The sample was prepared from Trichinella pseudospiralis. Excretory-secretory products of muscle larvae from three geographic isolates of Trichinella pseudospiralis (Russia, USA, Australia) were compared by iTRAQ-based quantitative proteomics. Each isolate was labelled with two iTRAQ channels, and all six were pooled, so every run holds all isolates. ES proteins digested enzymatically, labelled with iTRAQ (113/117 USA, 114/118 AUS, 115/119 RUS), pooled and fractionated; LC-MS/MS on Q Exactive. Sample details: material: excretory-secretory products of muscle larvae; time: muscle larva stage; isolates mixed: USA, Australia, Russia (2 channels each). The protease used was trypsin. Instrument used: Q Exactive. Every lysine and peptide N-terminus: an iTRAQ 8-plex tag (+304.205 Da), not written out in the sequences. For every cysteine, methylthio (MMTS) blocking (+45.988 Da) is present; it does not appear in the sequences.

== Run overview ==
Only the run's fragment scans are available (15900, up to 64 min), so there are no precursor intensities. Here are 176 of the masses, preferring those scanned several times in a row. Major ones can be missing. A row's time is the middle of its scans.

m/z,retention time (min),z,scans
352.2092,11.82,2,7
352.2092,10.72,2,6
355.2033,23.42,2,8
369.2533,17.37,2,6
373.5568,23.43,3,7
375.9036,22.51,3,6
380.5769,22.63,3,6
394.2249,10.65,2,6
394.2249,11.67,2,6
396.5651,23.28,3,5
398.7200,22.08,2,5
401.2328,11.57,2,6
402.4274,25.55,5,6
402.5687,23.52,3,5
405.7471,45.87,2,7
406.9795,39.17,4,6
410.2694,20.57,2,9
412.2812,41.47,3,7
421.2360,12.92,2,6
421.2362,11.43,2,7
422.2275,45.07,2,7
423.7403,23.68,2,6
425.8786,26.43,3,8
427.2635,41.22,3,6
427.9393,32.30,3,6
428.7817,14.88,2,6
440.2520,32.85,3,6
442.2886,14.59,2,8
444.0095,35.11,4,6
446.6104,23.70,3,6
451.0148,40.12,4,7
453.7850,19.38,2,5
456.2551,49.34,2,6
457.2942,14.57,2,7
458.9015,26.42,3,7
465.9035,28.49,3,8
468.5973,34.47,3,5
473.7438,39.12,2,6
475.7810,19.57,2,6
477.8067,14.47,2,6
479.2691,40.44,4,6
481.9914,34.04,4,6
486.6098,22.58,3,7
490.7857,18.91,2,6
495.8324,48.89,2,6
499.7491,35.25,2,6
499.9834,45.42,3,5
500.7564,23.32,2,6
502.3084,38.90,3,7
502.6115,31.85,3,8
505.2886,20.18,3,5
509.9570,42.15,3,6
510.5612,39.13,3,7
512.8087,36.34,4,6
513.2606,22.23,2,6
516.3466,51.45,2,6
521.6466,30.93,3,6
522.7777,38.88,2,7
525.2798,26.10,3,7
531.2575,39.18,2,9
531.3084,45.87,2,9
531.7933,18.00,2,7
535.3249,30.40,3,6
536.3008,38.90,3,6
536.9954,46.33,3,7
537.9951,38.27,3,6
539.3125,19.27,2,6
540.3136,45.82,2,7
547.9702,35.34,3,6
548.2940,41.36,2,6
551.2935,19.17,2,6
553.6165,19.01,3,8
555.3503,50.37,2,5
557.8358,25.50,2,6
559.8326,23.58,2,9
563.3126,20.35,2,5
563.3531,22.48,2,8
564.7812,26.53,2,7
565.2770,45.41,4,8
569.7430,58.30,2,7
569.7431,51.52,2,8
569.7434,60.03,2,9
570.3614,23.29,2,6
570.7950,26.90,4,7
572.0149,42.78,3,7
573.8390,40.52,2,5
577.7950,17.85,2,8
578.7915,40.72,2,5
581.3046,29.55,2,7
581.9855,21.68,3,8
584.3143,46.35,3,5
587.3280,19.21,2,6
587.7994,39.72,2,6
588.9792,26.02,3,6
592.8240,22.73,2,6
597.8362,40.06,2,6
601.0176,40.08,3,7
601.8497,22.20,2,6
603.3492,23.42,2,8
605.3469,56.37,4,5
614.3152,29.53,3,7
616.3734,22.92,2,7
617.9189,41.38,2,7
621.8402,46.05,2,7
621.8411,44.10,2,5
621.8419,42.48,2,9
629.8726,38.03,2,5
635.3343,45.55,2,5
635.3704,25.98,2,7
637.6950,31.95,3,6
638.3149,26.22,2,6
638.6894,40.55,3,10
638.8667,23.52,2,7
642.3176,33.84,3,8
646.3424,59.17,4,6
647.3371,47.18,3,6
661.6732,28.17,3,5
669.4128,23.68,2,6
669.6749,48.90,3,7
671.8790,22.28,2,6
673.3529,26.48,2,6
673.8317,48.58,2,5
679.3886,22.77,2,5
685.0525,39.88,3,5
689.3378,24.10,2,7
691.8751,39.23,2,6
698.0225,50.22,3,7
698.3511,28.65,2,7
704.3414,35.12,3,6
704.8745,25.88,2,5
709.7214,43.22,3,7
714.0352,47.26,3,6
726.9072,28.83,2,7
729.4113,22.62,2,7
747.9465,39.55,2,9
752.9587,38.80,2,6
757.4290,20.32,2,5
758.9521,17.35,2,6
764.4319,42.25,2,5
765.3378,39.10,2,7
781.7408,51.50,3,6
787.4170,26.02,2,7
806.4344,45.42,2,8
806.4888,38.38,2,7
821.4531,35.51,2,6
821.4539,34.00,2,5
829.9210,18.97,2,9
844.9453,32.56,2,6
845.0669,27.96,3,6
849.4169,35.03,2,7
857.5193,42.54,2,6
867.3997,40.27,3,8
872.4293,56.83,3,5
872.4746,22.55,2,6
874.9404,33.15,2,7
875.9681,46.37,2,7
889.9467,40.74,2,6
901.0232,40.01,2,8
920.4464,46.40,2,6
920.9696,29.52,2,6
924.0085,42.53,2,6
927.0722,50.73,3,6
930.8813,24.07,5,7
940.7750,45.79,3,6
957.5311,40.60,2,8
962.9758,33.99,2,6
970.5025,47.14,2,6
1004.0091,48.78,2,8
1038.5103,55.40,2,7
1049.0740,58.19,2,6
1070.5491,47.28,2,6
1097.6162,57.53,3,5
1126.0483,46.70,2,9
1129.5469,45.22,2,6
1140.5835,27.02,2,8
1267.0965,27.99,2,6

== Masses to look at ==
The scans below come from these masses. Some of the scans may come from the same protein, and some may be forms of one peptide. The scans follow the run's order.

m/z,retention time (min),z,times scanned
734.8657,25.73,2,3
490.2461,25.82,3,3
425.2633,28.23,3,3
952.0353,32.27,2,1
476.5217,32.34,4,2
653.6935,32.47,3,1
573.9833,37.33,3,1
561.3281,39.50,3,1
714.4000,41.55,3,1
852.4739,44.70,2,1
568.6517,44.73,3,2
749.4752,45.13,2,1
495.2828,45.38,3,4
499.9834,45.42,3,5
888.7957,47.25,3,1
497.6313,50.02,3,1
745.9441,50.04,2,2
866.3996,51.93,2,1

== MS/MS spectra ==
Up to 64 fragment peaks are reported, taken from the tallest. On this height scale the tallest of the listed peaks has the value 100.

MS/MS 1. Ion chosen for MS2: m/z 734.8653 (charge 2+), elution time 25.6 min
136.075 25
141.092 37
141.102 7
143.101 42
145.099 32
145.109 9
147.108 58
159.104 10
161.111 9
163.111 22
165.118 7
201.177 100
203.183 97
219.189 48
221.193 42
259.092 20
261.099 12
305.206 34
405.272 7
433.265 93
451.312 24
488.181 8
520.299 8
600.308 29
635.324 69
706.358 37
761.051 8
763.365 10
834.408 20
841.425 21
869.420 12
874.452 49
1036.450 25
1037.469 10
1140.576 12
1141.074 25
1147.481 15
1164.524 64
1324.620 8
Possible sequences: {"QSDAYCK": 0.90}
From: ADP-ribose pyrophosphatase, mitochondrial (Nudt9, A0A0V1F0D3)
Fragment ions:
433.265	b1
635.324	b3
706.358	b4
305.206	intact tag
600.308	y2
1036.450	y6
136.075	imm. Y
451.312	y1
841.425	a5
834.408	y4
869.420	b5
763.365	y3
520.299	b2
405.272	a1

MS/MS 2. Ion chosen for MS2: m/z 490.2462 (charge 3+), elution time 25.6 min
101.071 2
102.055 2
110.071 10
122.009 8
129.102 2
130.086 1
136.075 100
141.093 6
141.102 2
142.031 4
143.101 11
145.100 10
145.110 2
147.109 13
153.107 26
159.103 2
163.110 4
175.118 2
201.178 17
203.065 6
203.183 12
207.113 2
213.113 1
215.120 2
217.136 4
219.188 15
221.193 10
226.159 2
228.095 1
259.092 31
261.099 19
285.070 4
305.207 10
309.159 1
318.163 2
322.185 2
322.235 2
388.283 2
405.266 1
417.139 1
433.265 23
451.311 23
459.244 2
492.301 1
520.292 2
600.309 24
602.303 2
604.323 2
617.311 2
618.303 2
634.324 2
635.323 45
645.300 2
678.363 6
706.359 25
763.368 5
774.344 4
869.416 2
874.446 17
Same neutral mass as scan 1, at another charge and at about the same time. Shared peaks include that scan's b1, b2, b3, b4, b5, y1, y2 and y3.
Possible sequences: {"QSDAYCK": 0.95}
From: ADP-ribose pyrophosphatase, mitochondrial (Nudt9, A0A0V1F0D3)
Fragment ions:
136.075	imm. Y
635.323	b3
706.359	b4
600.309	y2
433.265	b1
451.311	y1
305.207	intact tag
203.065	SD internal
678.363	a4
763.368	y3
226.159	y1^2+
101.071	imm. Q
618.303	b3-NH3
869.416	b5
617.311	b3-H2O
520.292	b2
405.266	a1
492.301	a2

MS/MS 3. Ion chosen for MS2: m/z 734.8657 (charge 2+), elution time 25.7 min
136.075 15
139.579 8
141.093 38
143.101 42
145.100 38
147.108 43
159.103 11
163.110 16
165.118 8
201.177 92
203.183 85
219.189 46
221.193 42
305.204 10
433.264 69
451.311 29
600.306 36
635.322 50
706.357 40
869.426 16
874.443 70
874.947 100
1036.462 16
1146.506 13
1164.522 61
Same neutral mass as scan 2, in a different charge state and at about the same time. The peaks in common include that scan's b1, b3, b4, b5, y1 and y2.
Possible sequences: {"QSDAYCK": 0.99}
From: ADP-ribose pyrophosphatase, mitochondrial (Nudt9, A0A0V1F0D3)
Fragment ions:
433.264	b1
635.322	b3
706.357	b4
600.306	y2
451.311	y1
869.426	b5
1036.462	y6
136.075	imm. Y

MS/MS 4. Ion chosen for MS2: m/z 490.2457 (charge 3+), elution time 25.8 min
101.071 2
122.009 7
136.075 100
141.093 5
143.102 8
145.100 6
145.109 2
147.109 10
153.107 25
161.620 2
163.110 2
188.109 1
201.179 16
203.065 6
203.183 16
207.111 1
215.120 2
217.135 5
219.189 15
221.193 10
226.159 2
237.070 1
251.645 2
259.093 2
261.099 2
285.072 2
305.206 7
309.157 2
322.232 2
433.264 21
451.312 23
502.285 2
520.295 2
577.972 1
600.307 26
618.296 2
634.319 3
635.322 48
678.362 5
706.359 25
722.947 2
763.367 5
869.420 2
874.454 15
Same neutral mass as scan 1, at another charge and at about the same time. Recurring here: that scan's b1, b2, b3, b4, b5, y1, y2 and y3.
Possible sequences: {"QSDAYCK": 0.90}
From: ADP-ribose pyrophosphatase, mitochondrial (Nudt9, A0A0V1F0D3)
Fragment ions:
136.075	imm. Y
635.322	b3
600.307	y2
706.359	b4
451.312	y1
433.264	b1
305.206	intact tag
203.065	SD internal
678.362	a4
763.367	y3
502.285	b2-H2O
618.296	b3-NH3
226.159	y1^2+
869.420	b5
520.295	b2

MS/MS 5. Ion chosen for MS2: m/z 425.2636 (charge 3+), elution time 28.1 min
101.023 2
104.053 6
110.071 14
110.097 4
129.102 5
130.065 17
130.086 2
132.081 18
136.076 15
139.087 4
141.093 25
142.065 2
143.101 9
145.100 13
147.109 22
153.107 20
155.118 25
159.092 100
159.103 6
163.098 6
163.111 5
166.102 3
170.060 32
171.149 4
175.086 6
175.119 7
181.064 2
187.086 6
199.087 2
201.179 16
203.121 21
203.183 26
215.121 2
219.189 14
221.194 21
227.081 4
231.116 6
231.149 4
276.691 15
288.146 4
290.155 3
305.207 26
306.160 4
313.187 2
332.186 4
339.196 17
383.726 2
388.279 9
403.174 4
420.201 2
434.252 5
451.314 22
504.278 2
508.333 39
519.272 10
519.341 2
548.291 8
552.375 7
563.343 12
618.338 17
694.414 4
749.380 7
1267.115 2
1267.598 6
Possible sequences: not identified

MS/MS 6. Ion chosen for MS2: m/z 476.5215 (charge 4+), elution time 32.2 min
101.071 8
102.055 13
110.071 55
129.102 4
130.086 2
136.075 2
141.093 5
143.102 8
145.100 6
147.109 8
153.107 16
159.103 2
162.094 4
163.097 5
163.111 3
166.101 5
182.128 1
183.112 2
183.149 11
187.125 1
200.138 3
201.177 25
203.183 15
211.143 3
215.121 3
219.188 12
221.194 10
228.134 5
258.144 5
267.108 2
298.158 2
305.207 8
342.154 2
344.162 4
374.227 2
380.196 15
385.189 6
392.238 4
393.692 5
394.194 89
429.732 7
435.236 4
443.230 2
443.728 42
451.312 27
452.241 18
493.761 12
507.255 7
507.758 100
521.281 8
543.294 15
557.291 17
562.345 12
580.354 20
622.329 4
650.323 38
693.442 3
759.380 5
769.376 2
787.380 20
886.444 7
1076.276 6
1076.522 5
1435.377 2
Possible sequences: {"SEEHVQVPLEK": 0.99}
From: ADP-ribose pyrophosphatase, mitochondrial (Nudt9, A0A0V1F0D3)
Fragment ions:
507.758	b6^2+
394.194	b4^2+
110.071	imm. H
443.728	b5^2+
650.323	b3
451.312	y1
580.354	y2
787.380	b4
557.291	b7^2+
102.055	imm. E
562.345	y2-H2O
183.149	PL-CO internal
521.281	b2
305.207	intact tag
886.444	b5
385.189	b4-H2O^2+
759.380	a4
622.329	a3
392.238	b1
211.143	PL internal
693.442	y3
769.376	b4-H2O
267.108	EH internal

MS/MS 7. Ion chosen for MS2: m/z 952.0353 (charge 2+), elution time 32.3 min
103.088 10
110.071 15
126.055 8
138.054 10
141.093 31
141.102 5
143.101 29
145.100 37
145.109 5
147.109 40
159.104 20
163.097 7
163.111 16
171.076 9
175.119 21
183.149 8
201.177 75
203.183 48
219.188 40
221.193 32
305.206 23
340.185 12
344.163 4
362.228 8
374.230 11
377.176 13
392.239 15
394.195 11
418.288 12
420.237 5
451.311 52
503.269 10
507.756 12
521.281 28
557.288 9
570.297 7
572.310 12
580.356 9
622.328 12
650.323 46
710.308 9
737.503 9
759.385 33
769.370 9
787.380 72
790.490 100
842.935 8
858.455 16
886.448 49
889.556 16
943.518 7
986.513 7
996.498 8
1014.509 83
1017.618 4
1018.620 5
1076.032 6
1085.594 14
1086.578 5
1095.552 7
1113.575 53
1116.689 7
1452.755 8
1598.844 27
Same neutral mass as scan 6, at another charge and at about the same time. The peaks in common include that scan's b2, b3, b4, b5, b6^2+, b7^2+, y1 and y2.
Possible sequences: {"SEEHVQVPLEK": 0.99}
From: ADP-ribose pyrophosphatase, mitochondrial (Nudt9, A0A0V1F0D3)
Fragment ions:
790.490	y4
1014.509	b6
787.380	b4
1113.575	b7
451.311	y1
886.448	b5
650.323	b3
759.385	a4
521.281	b2
858.455	a5
889.556	y5
392.239	b1
110.071	imm. H
507.756	b6^2+
340.185	PLE internal
622.328	a3
503.269	b2-H2O
557.288	b7^2+
769.370	b4-H2O
580.356	y2
1452.755	b10
996.498	b6-H2O
986.513	a6
943.518	p-NH3^2+
1095.552	b7-H2O
1116.689	y7
1018.620	y6 isotope
1017.618	y6

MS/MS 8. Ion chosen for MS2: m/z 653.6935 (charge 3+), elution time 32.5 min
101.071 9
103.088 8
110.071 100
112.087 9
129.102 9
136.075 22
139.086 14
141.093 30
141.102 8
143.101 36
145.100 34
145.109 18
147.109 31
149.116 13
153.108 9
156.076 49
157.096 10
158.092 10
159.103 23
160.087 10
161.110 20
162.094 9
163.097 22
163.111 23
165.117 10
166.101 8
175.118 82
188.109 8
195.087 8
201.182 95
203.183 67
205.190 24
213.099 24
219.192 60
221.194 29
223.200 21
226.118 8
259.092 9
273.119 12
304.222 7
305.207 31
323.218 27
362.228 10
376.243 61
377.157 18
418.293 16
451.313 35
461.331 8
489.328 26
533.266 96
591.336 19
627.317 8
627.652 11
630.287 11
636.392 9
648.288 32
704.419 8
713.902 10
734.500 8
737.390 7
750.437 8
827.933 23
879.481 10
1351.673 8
Possible sequences: {"ALFNEKDGSVDR": 0.99}
From: ADP-ribose pyrophosphatase, mitochondrial (Nudt9, A0A0V1F0D3)
Fragment ions:
533.266	y5
175.118	y1
376.243	b1
648.288	y6
305.207	intact tag
489.328	b2
273.119	y2-NH3
630.287	y6-H2O
158.092	y1-NH3
713.902	b7^2+
879.481	b5
112.087	imm. R-NH3
636.392	b3
461.331	a2
750.437	b4

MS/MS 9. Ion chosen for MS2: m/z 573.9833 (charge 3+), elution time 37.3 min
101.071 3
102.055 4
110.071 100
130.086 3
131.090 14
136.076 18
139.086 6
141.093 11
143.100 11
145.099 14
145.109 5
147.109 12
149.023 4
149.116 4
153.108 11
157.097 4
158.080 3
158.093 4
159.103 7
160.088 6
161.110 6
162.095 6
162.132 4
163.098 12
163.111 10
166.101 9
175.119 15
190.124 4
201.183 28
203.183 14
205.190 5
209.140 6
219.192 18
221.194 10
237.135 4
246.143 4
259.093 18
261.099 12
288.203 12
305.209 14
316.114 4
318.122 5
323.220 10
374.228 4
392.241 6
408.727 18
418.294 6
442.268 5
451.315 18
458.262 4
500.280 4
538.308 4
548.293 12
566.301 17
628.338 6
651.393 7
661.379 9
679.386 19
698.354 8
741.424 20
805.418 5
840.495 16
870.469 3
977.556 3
Possible sequences: {"SSSLHVLQM[Oxidation]EIR": 0.99}
From: ADP-ribose pyrophosphatase, mitochondrial (Nudt9, A0A0V1F0D3)
Fragment ions:
110.071	imm. H
741.424	y6-CH4SO
679.386	b4
408.727	b5^2+
566.301	b3
175.119	y1
305.209	intact tag
288.203	y2
548.293	b3-H2O
661.379	b4-H2O
651.393	a4
628.338	y5-CH4SO
392.241	b1
805.418	y6
102.055	imm. E
538.308	a3
458.262	b6^2+
158.093	y1-NH3
500.280	y4-CH4SO
101.071	imm. Q

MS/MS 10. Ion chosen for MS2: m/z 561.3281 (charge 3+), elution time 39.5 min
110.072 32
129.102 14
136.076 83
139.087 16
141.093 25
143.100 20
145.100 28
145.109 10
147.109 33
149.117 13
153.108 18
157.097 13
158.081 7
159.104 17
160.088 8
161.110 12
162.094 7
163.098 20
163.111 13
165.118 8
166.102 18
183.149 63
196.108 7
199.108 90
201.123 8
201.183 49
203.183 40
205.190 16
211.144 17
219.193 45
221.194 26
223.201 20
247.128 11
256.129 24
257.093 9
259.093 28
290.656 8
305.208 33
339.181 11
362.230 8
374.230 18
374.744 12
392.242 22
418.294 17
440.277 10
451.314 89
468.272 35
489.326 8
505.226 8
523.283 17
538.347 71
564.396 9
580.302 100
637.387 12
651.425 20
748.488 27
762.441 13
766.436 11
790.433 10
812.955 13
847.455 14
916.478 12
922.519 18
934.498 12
Possible sequences: {"SMGPIGSPLSK": 0.99}
From: Phosphoenolpyruvate carboxykinase [GTP] (PEPCK, A0A0V1DZG1)
Fragment ions:
580.302	b3
451.314	y1
538.347	y2
305.208	intact tag
748.488	y4
392.242	b1
651.425	y3
523.283	b2
847.455	b6
762.441	a5
916.478	b7-H2O
934.498	b7
374.744	y4^2+
790.433	b5

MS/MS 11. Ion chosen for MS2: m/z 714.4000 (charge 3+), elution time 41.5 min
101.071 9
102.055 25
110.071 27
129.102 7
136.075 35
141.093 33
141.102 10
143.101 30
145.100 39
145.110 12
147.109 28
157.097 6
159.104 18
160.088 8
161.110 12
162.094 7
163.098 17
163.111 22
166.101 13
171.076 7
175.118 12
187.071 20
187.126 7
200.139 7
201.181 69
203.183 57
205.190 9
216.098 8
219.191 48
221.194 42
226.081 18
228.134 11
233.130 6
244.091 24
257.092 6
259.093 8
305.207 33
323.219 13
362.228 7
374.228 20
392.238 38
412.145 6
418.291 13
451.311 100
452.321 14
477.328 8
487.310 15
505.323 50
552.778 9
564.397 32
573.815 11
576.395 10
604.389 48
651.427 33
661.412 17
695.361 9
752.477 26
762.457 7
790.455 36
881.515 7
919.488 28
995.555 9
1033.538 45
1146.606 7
Possible sequences: {"SIVGEENLNETSLK": 0.99}
From: ADP-ribose pyrophosphatase, mitochondrial (Nudt9, A0A0V1F0D3)
Fragment ions:
451.311	y1
505.323	b2
604.389	b3
1033.538	b7
392.238	b1
790.455	b5
305.207	intact tag
651.427	y3
564.397	y2
919.488	b6
752.477	y4
102.055	imm. E
661.412	b4
487.310	b2-H2O
576.395	a3
995.555	y6
477.328	a2
881.515	y5
1146.606	b8
762.457	a5

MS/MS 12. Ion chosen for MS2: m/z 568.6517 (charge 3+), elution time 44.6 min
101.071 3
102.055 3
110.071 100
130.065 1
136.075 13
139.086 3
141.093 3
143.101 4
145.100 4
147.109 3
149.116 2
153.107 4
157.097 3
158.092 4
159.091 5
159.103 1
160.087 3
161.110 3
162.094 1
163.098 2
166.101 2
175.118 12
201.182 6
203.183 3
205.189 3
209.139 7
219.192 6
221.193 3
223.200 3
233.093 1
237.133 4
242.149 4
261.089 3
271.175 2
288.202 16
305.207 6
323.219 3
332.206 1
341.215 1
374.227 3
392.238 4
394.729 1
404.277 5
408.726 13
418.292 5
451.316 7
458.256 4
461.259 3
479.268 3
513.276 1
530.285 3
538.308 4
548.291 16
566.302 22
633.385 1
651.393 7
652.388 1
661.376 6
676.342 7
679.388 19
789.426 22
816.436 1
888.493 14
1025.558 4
Against scan 9, the neutral mass is about 15.99 Da lighter. Shared peaks include scan 9's b1, b3, b4, b5^2+, b6^2+, y1 and y2. Moved by the same mass: that scan's y6 to 789.426.
Possible sequences: {"SSSLHVLQMEIR": 0.99}
From: ADP-ribose pyrophosphatase, mitochondrial (Nudt9, A0A0V1F0D3)
Fragment ions:
110.071	imm. H
566.302	b3
789.426	y6
679.388	b4
548.291	y4
288.202	y2
888.493	y7
408.726	b5^2+
175.118	y1
676.342	y5
209.139	HV-CO internal
651.393	a4
661.376	b4-H2O
392.238	b1
242.149	LQ internal
538.308	a3
458.256	b6^2+
1025.558	y8
237.133	HV internal
158.092	y1-NH3
479.268	b2
461.259	b2-H2O
101.071	imm. Q
102.055	imm. E
261.089	ME internal
530.285	y4-H2O
271.175	y2-NH3
816.436	b5
233.093	ME-CO internal
341.215	VLQ internal
513.276	y8^2+

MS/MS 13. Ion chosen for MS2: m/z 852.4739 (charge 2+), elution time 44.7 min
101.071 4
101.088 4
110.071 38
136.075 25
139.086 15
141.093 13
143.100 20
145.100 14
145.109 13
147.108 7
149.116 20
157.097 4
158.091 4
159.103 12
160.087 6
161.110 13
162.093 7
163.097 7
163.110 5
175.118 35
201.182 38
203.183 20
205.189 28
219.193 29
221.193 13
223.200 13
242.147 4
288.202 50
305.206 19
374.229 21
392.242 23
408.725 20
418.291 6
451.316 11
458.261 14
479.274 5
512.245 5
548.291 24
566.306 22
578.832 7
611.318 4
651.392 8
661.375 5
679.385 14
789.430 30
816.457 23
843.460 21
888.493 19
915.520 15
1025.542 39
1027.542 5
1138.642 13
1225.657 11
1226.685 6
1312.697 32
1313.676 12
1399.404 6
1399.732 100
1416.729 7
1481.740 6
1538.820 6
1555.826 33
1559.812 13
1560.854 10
The same neutral mass as scan 12, at another charge and at about the same time. The peaks in common include that scan's b4, b6^2+, y1, y2, y4, y6, y7 and y8.
Possible sequences: {"SSSLHVLQMEIR": 0.99}
From: ADP-ribose pyrophosphatase, mitochondrial (Nudt9, A0A0V1F0D3)
Fragment ions:
1399.732	b10-NH3
288.202	y2
1025.542	y8
110.071	imm. H
175.118	y1
1312.697	y11
789.430	y6
548.291	y4
816.457	b5
392.242	b1
566.306	b3
843.460	p-H2O^2+
888.493	y7
915.520	b6
679.385	b4
458.261	b6^2+
1138.642	y9
1225.657	y10
651.392	a4
578.832	b8^2+
1416.729	b10
479.274	b2
661.375	b4-H2O
158.091	y1-NH3
101.071	imm. Q
242.147	LQ internal

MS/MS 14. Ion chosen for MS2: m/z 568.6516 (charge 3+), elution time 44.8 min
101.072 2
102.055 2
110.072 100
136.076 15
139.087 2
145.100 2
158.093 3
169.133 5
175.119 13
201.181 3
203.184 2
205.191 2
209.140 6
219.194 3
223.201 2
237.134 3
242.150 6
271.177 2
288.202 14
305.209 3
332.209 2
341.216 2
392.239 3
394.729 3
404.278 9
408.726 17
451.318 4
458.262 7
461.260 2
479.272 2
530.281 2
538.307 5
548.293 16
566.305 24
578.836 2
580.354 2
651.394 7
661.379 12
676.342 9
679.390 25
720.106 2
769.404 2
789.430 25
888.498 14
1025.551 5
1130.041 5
The same neutral mass as scan 13, at another charge and at about the same time. Shared peaks include scan 13's b6^2+, b8^2+, y1, y2, y4, y6, y7 and y8.
Possible sequences: {"SSSLHVLQMEIR": 0.99}
From: ADP-ribose pyrophosphatase, mitochondrial (Nudt9, A0A0V1F0D3)
Fragment ions:
110.072	imm. H
789.430	y6
679.390	b4
566.305	b3
408.726	b5^2+
548.293	y4
288.202	y2
888.498	y7
175.119	y1
661.379	b4-H2O
676.342	y5
651.394	a4
458.262	b6^2+
209.140	HV-CO internal
242.150	LQ internal
1025.551	y8
538.307	a3
237.134	HV internal
305.209	intact tag
392.239	b1
158.093	y1-NH3
271.177	y2-NH3
461.260	b2-H2O
102.055	imm. E
530.281	y4-H2O
578.836	b8^2+
341.216	VLQ internal
479.272	b2
101.072	imm. Q

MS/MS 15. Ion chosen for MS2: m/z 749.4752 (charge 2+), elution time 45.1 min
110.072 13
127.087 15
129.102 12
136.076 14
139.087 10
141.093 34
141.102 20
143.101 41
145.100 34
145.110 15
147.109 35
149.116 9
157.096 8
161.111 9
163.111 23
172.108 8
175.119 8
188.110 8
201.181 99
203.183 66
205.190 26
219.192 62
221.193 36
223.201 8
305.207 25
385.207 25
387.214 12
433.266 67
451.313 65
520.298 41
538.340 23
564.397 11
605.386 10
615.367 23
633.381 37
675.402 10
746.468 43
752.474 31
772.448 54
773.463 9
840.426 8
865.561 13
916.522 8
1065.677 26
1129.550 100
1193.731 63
Possible sequences: {"QSLISTLK": 0.99}
From: ADP-ribose pyrophosphatase, mitochondrial (Nudt9, A0A0V1F0D3)
Fragment ions:
433.266	b1
451.313	y1
746.468	b4
520.298	b2
633.381	b3
752.474	y4
1065.677	y7
305.207	intact tag
615.367	b3-H2O
865.561	y5
564.397	y2
605.386	a3
916.522	b6-H2O

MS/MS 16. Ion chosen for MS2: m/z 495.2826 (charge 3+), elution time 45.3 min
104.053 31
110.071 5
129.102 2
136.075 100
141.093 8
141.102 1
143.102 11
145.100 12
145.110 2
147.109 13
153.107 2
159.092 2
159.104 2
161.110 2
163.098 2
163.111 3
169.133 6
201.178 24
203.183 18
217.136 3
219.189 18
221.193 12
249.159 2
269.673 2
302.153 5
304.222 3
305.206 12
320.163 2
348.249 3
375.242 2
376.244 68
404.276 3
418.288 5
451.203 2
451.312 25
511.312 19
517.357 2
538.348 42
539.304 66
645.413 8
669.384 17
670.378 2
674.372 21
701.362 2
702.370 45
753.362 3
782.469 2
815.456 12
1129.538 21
Possible sequences: {"AYYLMSK": 0.95}
From: ADP-ribose pyrophosphatase, mitochondrial (Nudt9, A0A0V1F0D3)
Fragment ions:
136.075	imm. Y
376.244	b1
539.304	b2
702.370	b3
538.348	y2
104.053	imm. M
451.312	y1
674.372	a3
511.312	a2
669.384	y3
815.456	b4
348.249	a1
782.469	y4
269.673	y2^2+

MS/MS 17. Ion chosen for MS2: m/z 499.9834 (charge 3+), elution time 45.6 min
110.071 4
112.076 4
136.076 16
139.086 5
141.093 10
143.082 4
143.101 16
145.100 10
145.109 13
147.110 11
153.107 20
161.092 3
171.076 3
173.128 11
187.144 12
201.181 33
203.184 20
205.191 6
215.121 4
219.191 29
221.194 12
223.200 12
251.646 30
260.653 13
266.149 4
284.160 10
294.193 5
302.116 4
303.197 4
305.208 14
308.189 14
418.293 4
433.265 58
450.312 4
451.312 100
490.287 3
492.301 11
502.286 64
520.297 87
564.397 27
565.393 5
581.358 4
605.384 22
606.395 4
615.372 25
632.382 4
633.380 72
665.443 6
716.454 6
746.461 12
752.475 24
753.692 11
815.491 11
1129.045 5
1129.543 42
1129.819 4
The same neutral mass as scan 15, in a different charge state and at about the same time. The peaks in common include scan 15's b1, b2, b3, b4, y1, y2 and y4.
Possible sequences: {"QSLISTLK": 0.99}
From: ADP-ribose pyrophosphatase, mitochondrial (Nudt9, A0A0V1F0D3)
Fragment ions:
451.312	y1
520.297	b2
633.380	b3
502.286	b2-H2O
433.265	b1
564.397	y2
615.372	b3-H2O
752.475	y4
605.384	a3
305.208	intact tag
746.461	b4
815.491	b5-H2O
492.301	a2
665.443	y3

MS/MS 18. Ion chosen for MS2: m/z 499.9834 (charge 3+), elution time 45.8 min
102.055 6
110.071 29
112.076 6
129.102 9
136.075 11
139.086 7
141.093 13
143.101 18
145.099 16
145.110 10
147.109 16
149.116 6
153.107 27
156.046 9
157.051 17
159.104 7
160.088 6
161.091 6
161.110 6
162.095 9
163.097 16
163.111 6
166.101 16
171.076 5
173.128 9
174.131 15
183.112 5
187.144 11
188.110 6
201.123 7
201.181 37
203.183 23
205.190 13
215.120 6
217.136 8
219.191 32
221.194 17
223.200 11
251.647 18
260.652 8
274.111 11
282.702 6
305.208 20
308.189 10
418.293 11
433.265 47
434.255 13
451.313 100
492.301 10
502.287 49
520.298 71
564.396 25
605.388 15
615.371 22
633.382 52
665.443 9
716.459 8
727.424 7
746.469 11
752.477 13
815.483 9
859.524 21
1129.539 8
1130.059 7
The same precursor as scan 17 and at about the same time. Shared peaks include that scan's b1, b2, b3, b4, y1, y2, y3 and y4.
Possible sequences: {"QSLISTLK": 0.99}
From: ADP-ribose pyrophosphatase, mitochondrial (Nudt9, A0A0V1F0D3)
Fragment ions:
451.313	y1
520.298	b2
633.382	b3
502.287	b2-H2O
433.265	b1
564.396	y2
615.371	b3-H2O
305.208	intact tag
605.388	a3
752.477	y4
746.469	b4
492.301	a2
173.128	SL-CO internal
665.443	y3
815.483	b5-H2O
201.123	SL internal
282.702	y2^2+
183.112	SL-H2O internal

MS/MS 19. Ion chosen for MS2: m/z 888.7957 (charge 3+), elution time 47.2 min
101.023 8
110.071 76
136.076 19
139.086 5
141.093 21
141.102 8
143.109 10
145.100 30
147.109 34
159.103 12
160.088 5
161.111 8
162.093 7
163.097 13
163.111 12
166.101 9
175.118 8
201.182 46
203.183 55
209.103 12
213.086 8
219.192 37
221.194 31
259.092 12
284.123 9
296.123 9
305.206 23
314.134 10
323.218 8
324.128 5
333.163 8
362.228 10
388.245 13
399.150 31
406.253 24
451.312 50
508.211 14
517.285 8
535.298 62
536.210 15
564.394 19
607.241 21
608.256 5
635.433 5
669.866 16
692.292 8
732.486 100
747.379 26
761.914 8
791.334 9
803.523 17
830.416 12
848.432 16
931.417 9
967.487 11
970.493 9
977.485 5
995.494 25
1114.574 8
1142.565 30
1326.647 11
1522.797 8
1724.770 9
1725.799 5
Possible sequences: {"TEPDTFFPSPGEDHAPALK": 0.99}
From: Protein lethal(2)essential for life (l(2)efl, A0A0V0Y4H7)
Fragment ions:
732.486	y4
110.071	imm. H
535.298	b2
451.312	y1
399.150	PGED internal
1142.565	b7
747.379	b4
995.494	b6
406.253	b1
607.241	PGEDHA internal
564.394	y2
803.523	y5
669.866	y10^2+
848.432	b5
830.416	b5-H2O
209.103	HA internal
1326.647	b9
314.134	PDT internal
296.123	PDT-H2O internal
284.123	PGE internal
1724.770	b13
931.417	b14^2+
517.285	b2-H2O
213.086	PD internal
1522.797	y12
761.914	y12^2+
977.485	b6-H2O
324.128	DHA internal
635.433	y3

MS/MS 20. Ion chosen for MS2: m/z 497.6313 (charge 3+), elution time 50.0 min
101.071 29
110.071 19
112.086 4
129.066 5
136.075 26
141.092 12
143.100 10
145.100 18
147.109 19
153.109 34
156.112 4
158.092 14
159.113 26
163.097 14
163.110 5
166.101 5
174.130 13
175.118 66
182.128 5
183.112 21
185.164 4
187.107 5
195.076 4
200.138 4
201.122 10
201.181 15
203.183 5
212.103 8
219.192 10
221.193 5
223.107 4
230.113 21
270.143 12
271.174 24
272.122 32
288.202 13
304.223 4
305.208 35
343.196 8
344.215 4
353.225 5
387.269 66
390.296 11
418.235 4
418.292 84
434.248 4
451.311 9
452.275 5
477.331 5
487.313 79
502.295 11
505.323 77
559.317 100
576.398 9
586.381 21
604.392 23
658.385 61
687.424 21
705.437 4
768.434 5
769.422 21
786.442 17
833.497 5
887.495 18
Possible sequences: {"ISVTQVGDVLR": 0.99}
From: Myosin-2 essential light chain (Mlc-c, A0A0V1G290)
Fragment ions:
559.317	y5
418.292	b1
487.313	b2-H2O
505.323	b2
387.269	y3
175.118	y1
658.385	y6
272.122	VGD internal
101.071	imm. Q
159.113	SV-CO internal
271.174	y2-NH3
604.392	b3
230.113	TQ internal
183.112	VT-H2O internal
687.424	b4-H2O
586.381	b3-H2O
769.422	y7-NH3
887.495	y8
786.442	y7
158.092	y1-NH3
288.202	y2
502.295	y4
390.296	a1
201.122	VT internal
576.398	a3
212.103	TQ-H2O internal
833.497	b5
187.107	SV internal
768.434	y7-H2O
477.331	a2
705.437	b4
112.086	imm. R-NH3

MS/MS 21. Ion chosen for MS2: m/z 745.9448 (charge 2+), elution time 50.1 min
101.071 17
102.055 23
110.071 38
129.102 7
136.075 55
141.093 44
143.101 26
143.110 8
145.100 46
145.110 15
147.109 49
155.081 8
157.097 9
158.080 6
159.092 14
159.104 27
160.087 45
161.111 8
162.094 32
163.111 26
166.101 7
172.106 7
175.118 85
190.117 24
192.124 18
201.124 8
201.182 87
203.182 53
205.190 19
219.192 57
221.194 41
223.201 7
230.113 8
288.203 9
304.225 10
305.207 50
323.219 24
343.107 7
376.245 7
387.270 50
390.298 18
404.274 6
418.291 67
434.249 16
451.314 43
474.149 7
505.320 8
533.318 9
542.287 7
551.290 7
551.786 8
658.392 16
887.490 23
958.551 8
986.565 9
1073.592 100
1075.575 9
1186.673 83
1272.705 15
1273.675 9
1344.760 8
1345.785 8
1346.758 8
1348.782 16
The same neutral mass as scan 20, in a different charge state and at about the same time. Recurring here: scan 20's b1, y1, y2, y3, y6 and y8.
Possible sequences: {"ISVTQVGDVLR": 0.99}
From: Myosin-2 essential light chain (Mlc-c, A0A0V1G290)
Fragment ions:
1073.592	y10
175.118	y1
418.291	b1
387.270	y3
887.490	y8
390.298	a1
101.071	imm. Q
658.392	y6
288.203	y2
986.565	y9
542.287	y5-NH3

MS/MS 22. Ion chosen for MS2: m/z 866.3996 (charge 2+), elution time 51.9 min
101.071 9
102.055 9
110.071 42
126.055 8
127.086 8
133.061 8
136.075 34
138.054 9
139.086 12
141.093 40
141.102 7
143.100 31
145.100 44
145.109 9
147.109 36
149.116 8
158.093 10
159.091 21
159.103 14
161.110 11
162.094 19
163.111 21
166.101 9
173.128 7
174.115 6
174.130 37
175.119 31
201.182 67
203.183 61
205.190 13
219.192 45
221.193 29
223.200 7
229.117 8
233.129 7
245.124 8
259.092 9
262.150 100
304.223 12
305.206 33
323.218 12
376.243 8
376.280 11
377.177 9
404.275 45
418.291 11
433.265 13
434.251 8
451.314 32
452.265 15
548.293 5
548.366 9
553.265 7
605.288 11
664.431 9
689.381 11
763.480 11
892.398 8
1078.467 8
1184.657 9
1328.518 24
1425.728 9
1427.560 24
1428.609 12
Possible sequences: {"VCTWTGEVEDSR": 0.99}
From: ADP-ribose pyrophosphatase, mitochondrial (Nudt9, A0A0V1F0D3)
Fragment ions:
262.150	y2
404.275	b1
175.119	y1
1328.518	y11
159.091	imm. W
376.280	a1
605.288	y5
158.093	y1-NH3
102.055	imm. E
377.177	y3
245.124	y2-NH3
892.398	y8
1078.467	y9

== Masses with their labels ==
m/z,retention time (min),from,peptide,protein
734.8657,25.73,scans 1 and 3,QSDAYCK,Nudt9
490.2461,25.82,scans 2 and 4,QSDAYCK,Nudt9
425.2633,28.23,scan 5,not assigned,-
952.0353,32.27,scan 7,SEEHVQVPLEK,Nudt9
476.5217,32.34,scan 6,SEEHVQVPLEK,Nudt9
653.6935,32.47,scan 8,ALFNEKDGSVDR,Nudt9
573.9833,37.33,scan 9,SSSLHVLQM[Oxidation]EIR,Nudt9
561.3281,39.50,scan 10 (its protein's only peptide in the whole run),SMGPIGSPLSK,PEPCK (rests on one peptide)
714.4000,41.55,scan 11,SIVGEENLNETSLK,Nudt9
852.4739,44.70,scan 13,SSSLHVLQMEIR,Nudt9
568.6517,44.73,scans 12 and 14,SSSLHVLQMEIR,Nudt9
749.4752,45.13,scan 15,QSLISTLK,Nudt9
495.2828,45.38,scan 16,AYYLMSK,Nudt9
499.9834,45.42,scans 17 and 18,QSLISTLK,Nudt9
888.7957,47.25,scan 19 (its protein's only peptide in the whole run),TEPDTFFPSPGEDHAPALK,l(2)efl (rests on one peptide)
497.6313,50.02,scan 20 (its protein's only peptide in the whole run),ISVTQVGDVLR,Mlc-c (rests on one peptide)
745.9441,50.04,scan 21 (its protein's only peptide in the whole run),ISVTQVGDVLR,Mlc-c (rests on one peptide)
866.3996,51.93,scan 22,VCTWTGEVEDSR,Nudt9

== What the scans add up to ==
- Scans 1, 2, 3, 4, 6, 7, 8, 9, 11, 12, 13, 14, 15, 16, 17, 18 and 22: 8 peptides of ADP-ribose pyrophosphatase, mitochondrial (Nudt9, A0A0V1F0D3). These scans cover residues 44-50, 70-80, 100-106, 117-128, 156-167, 247-258 and 427-448 of its 515 residues.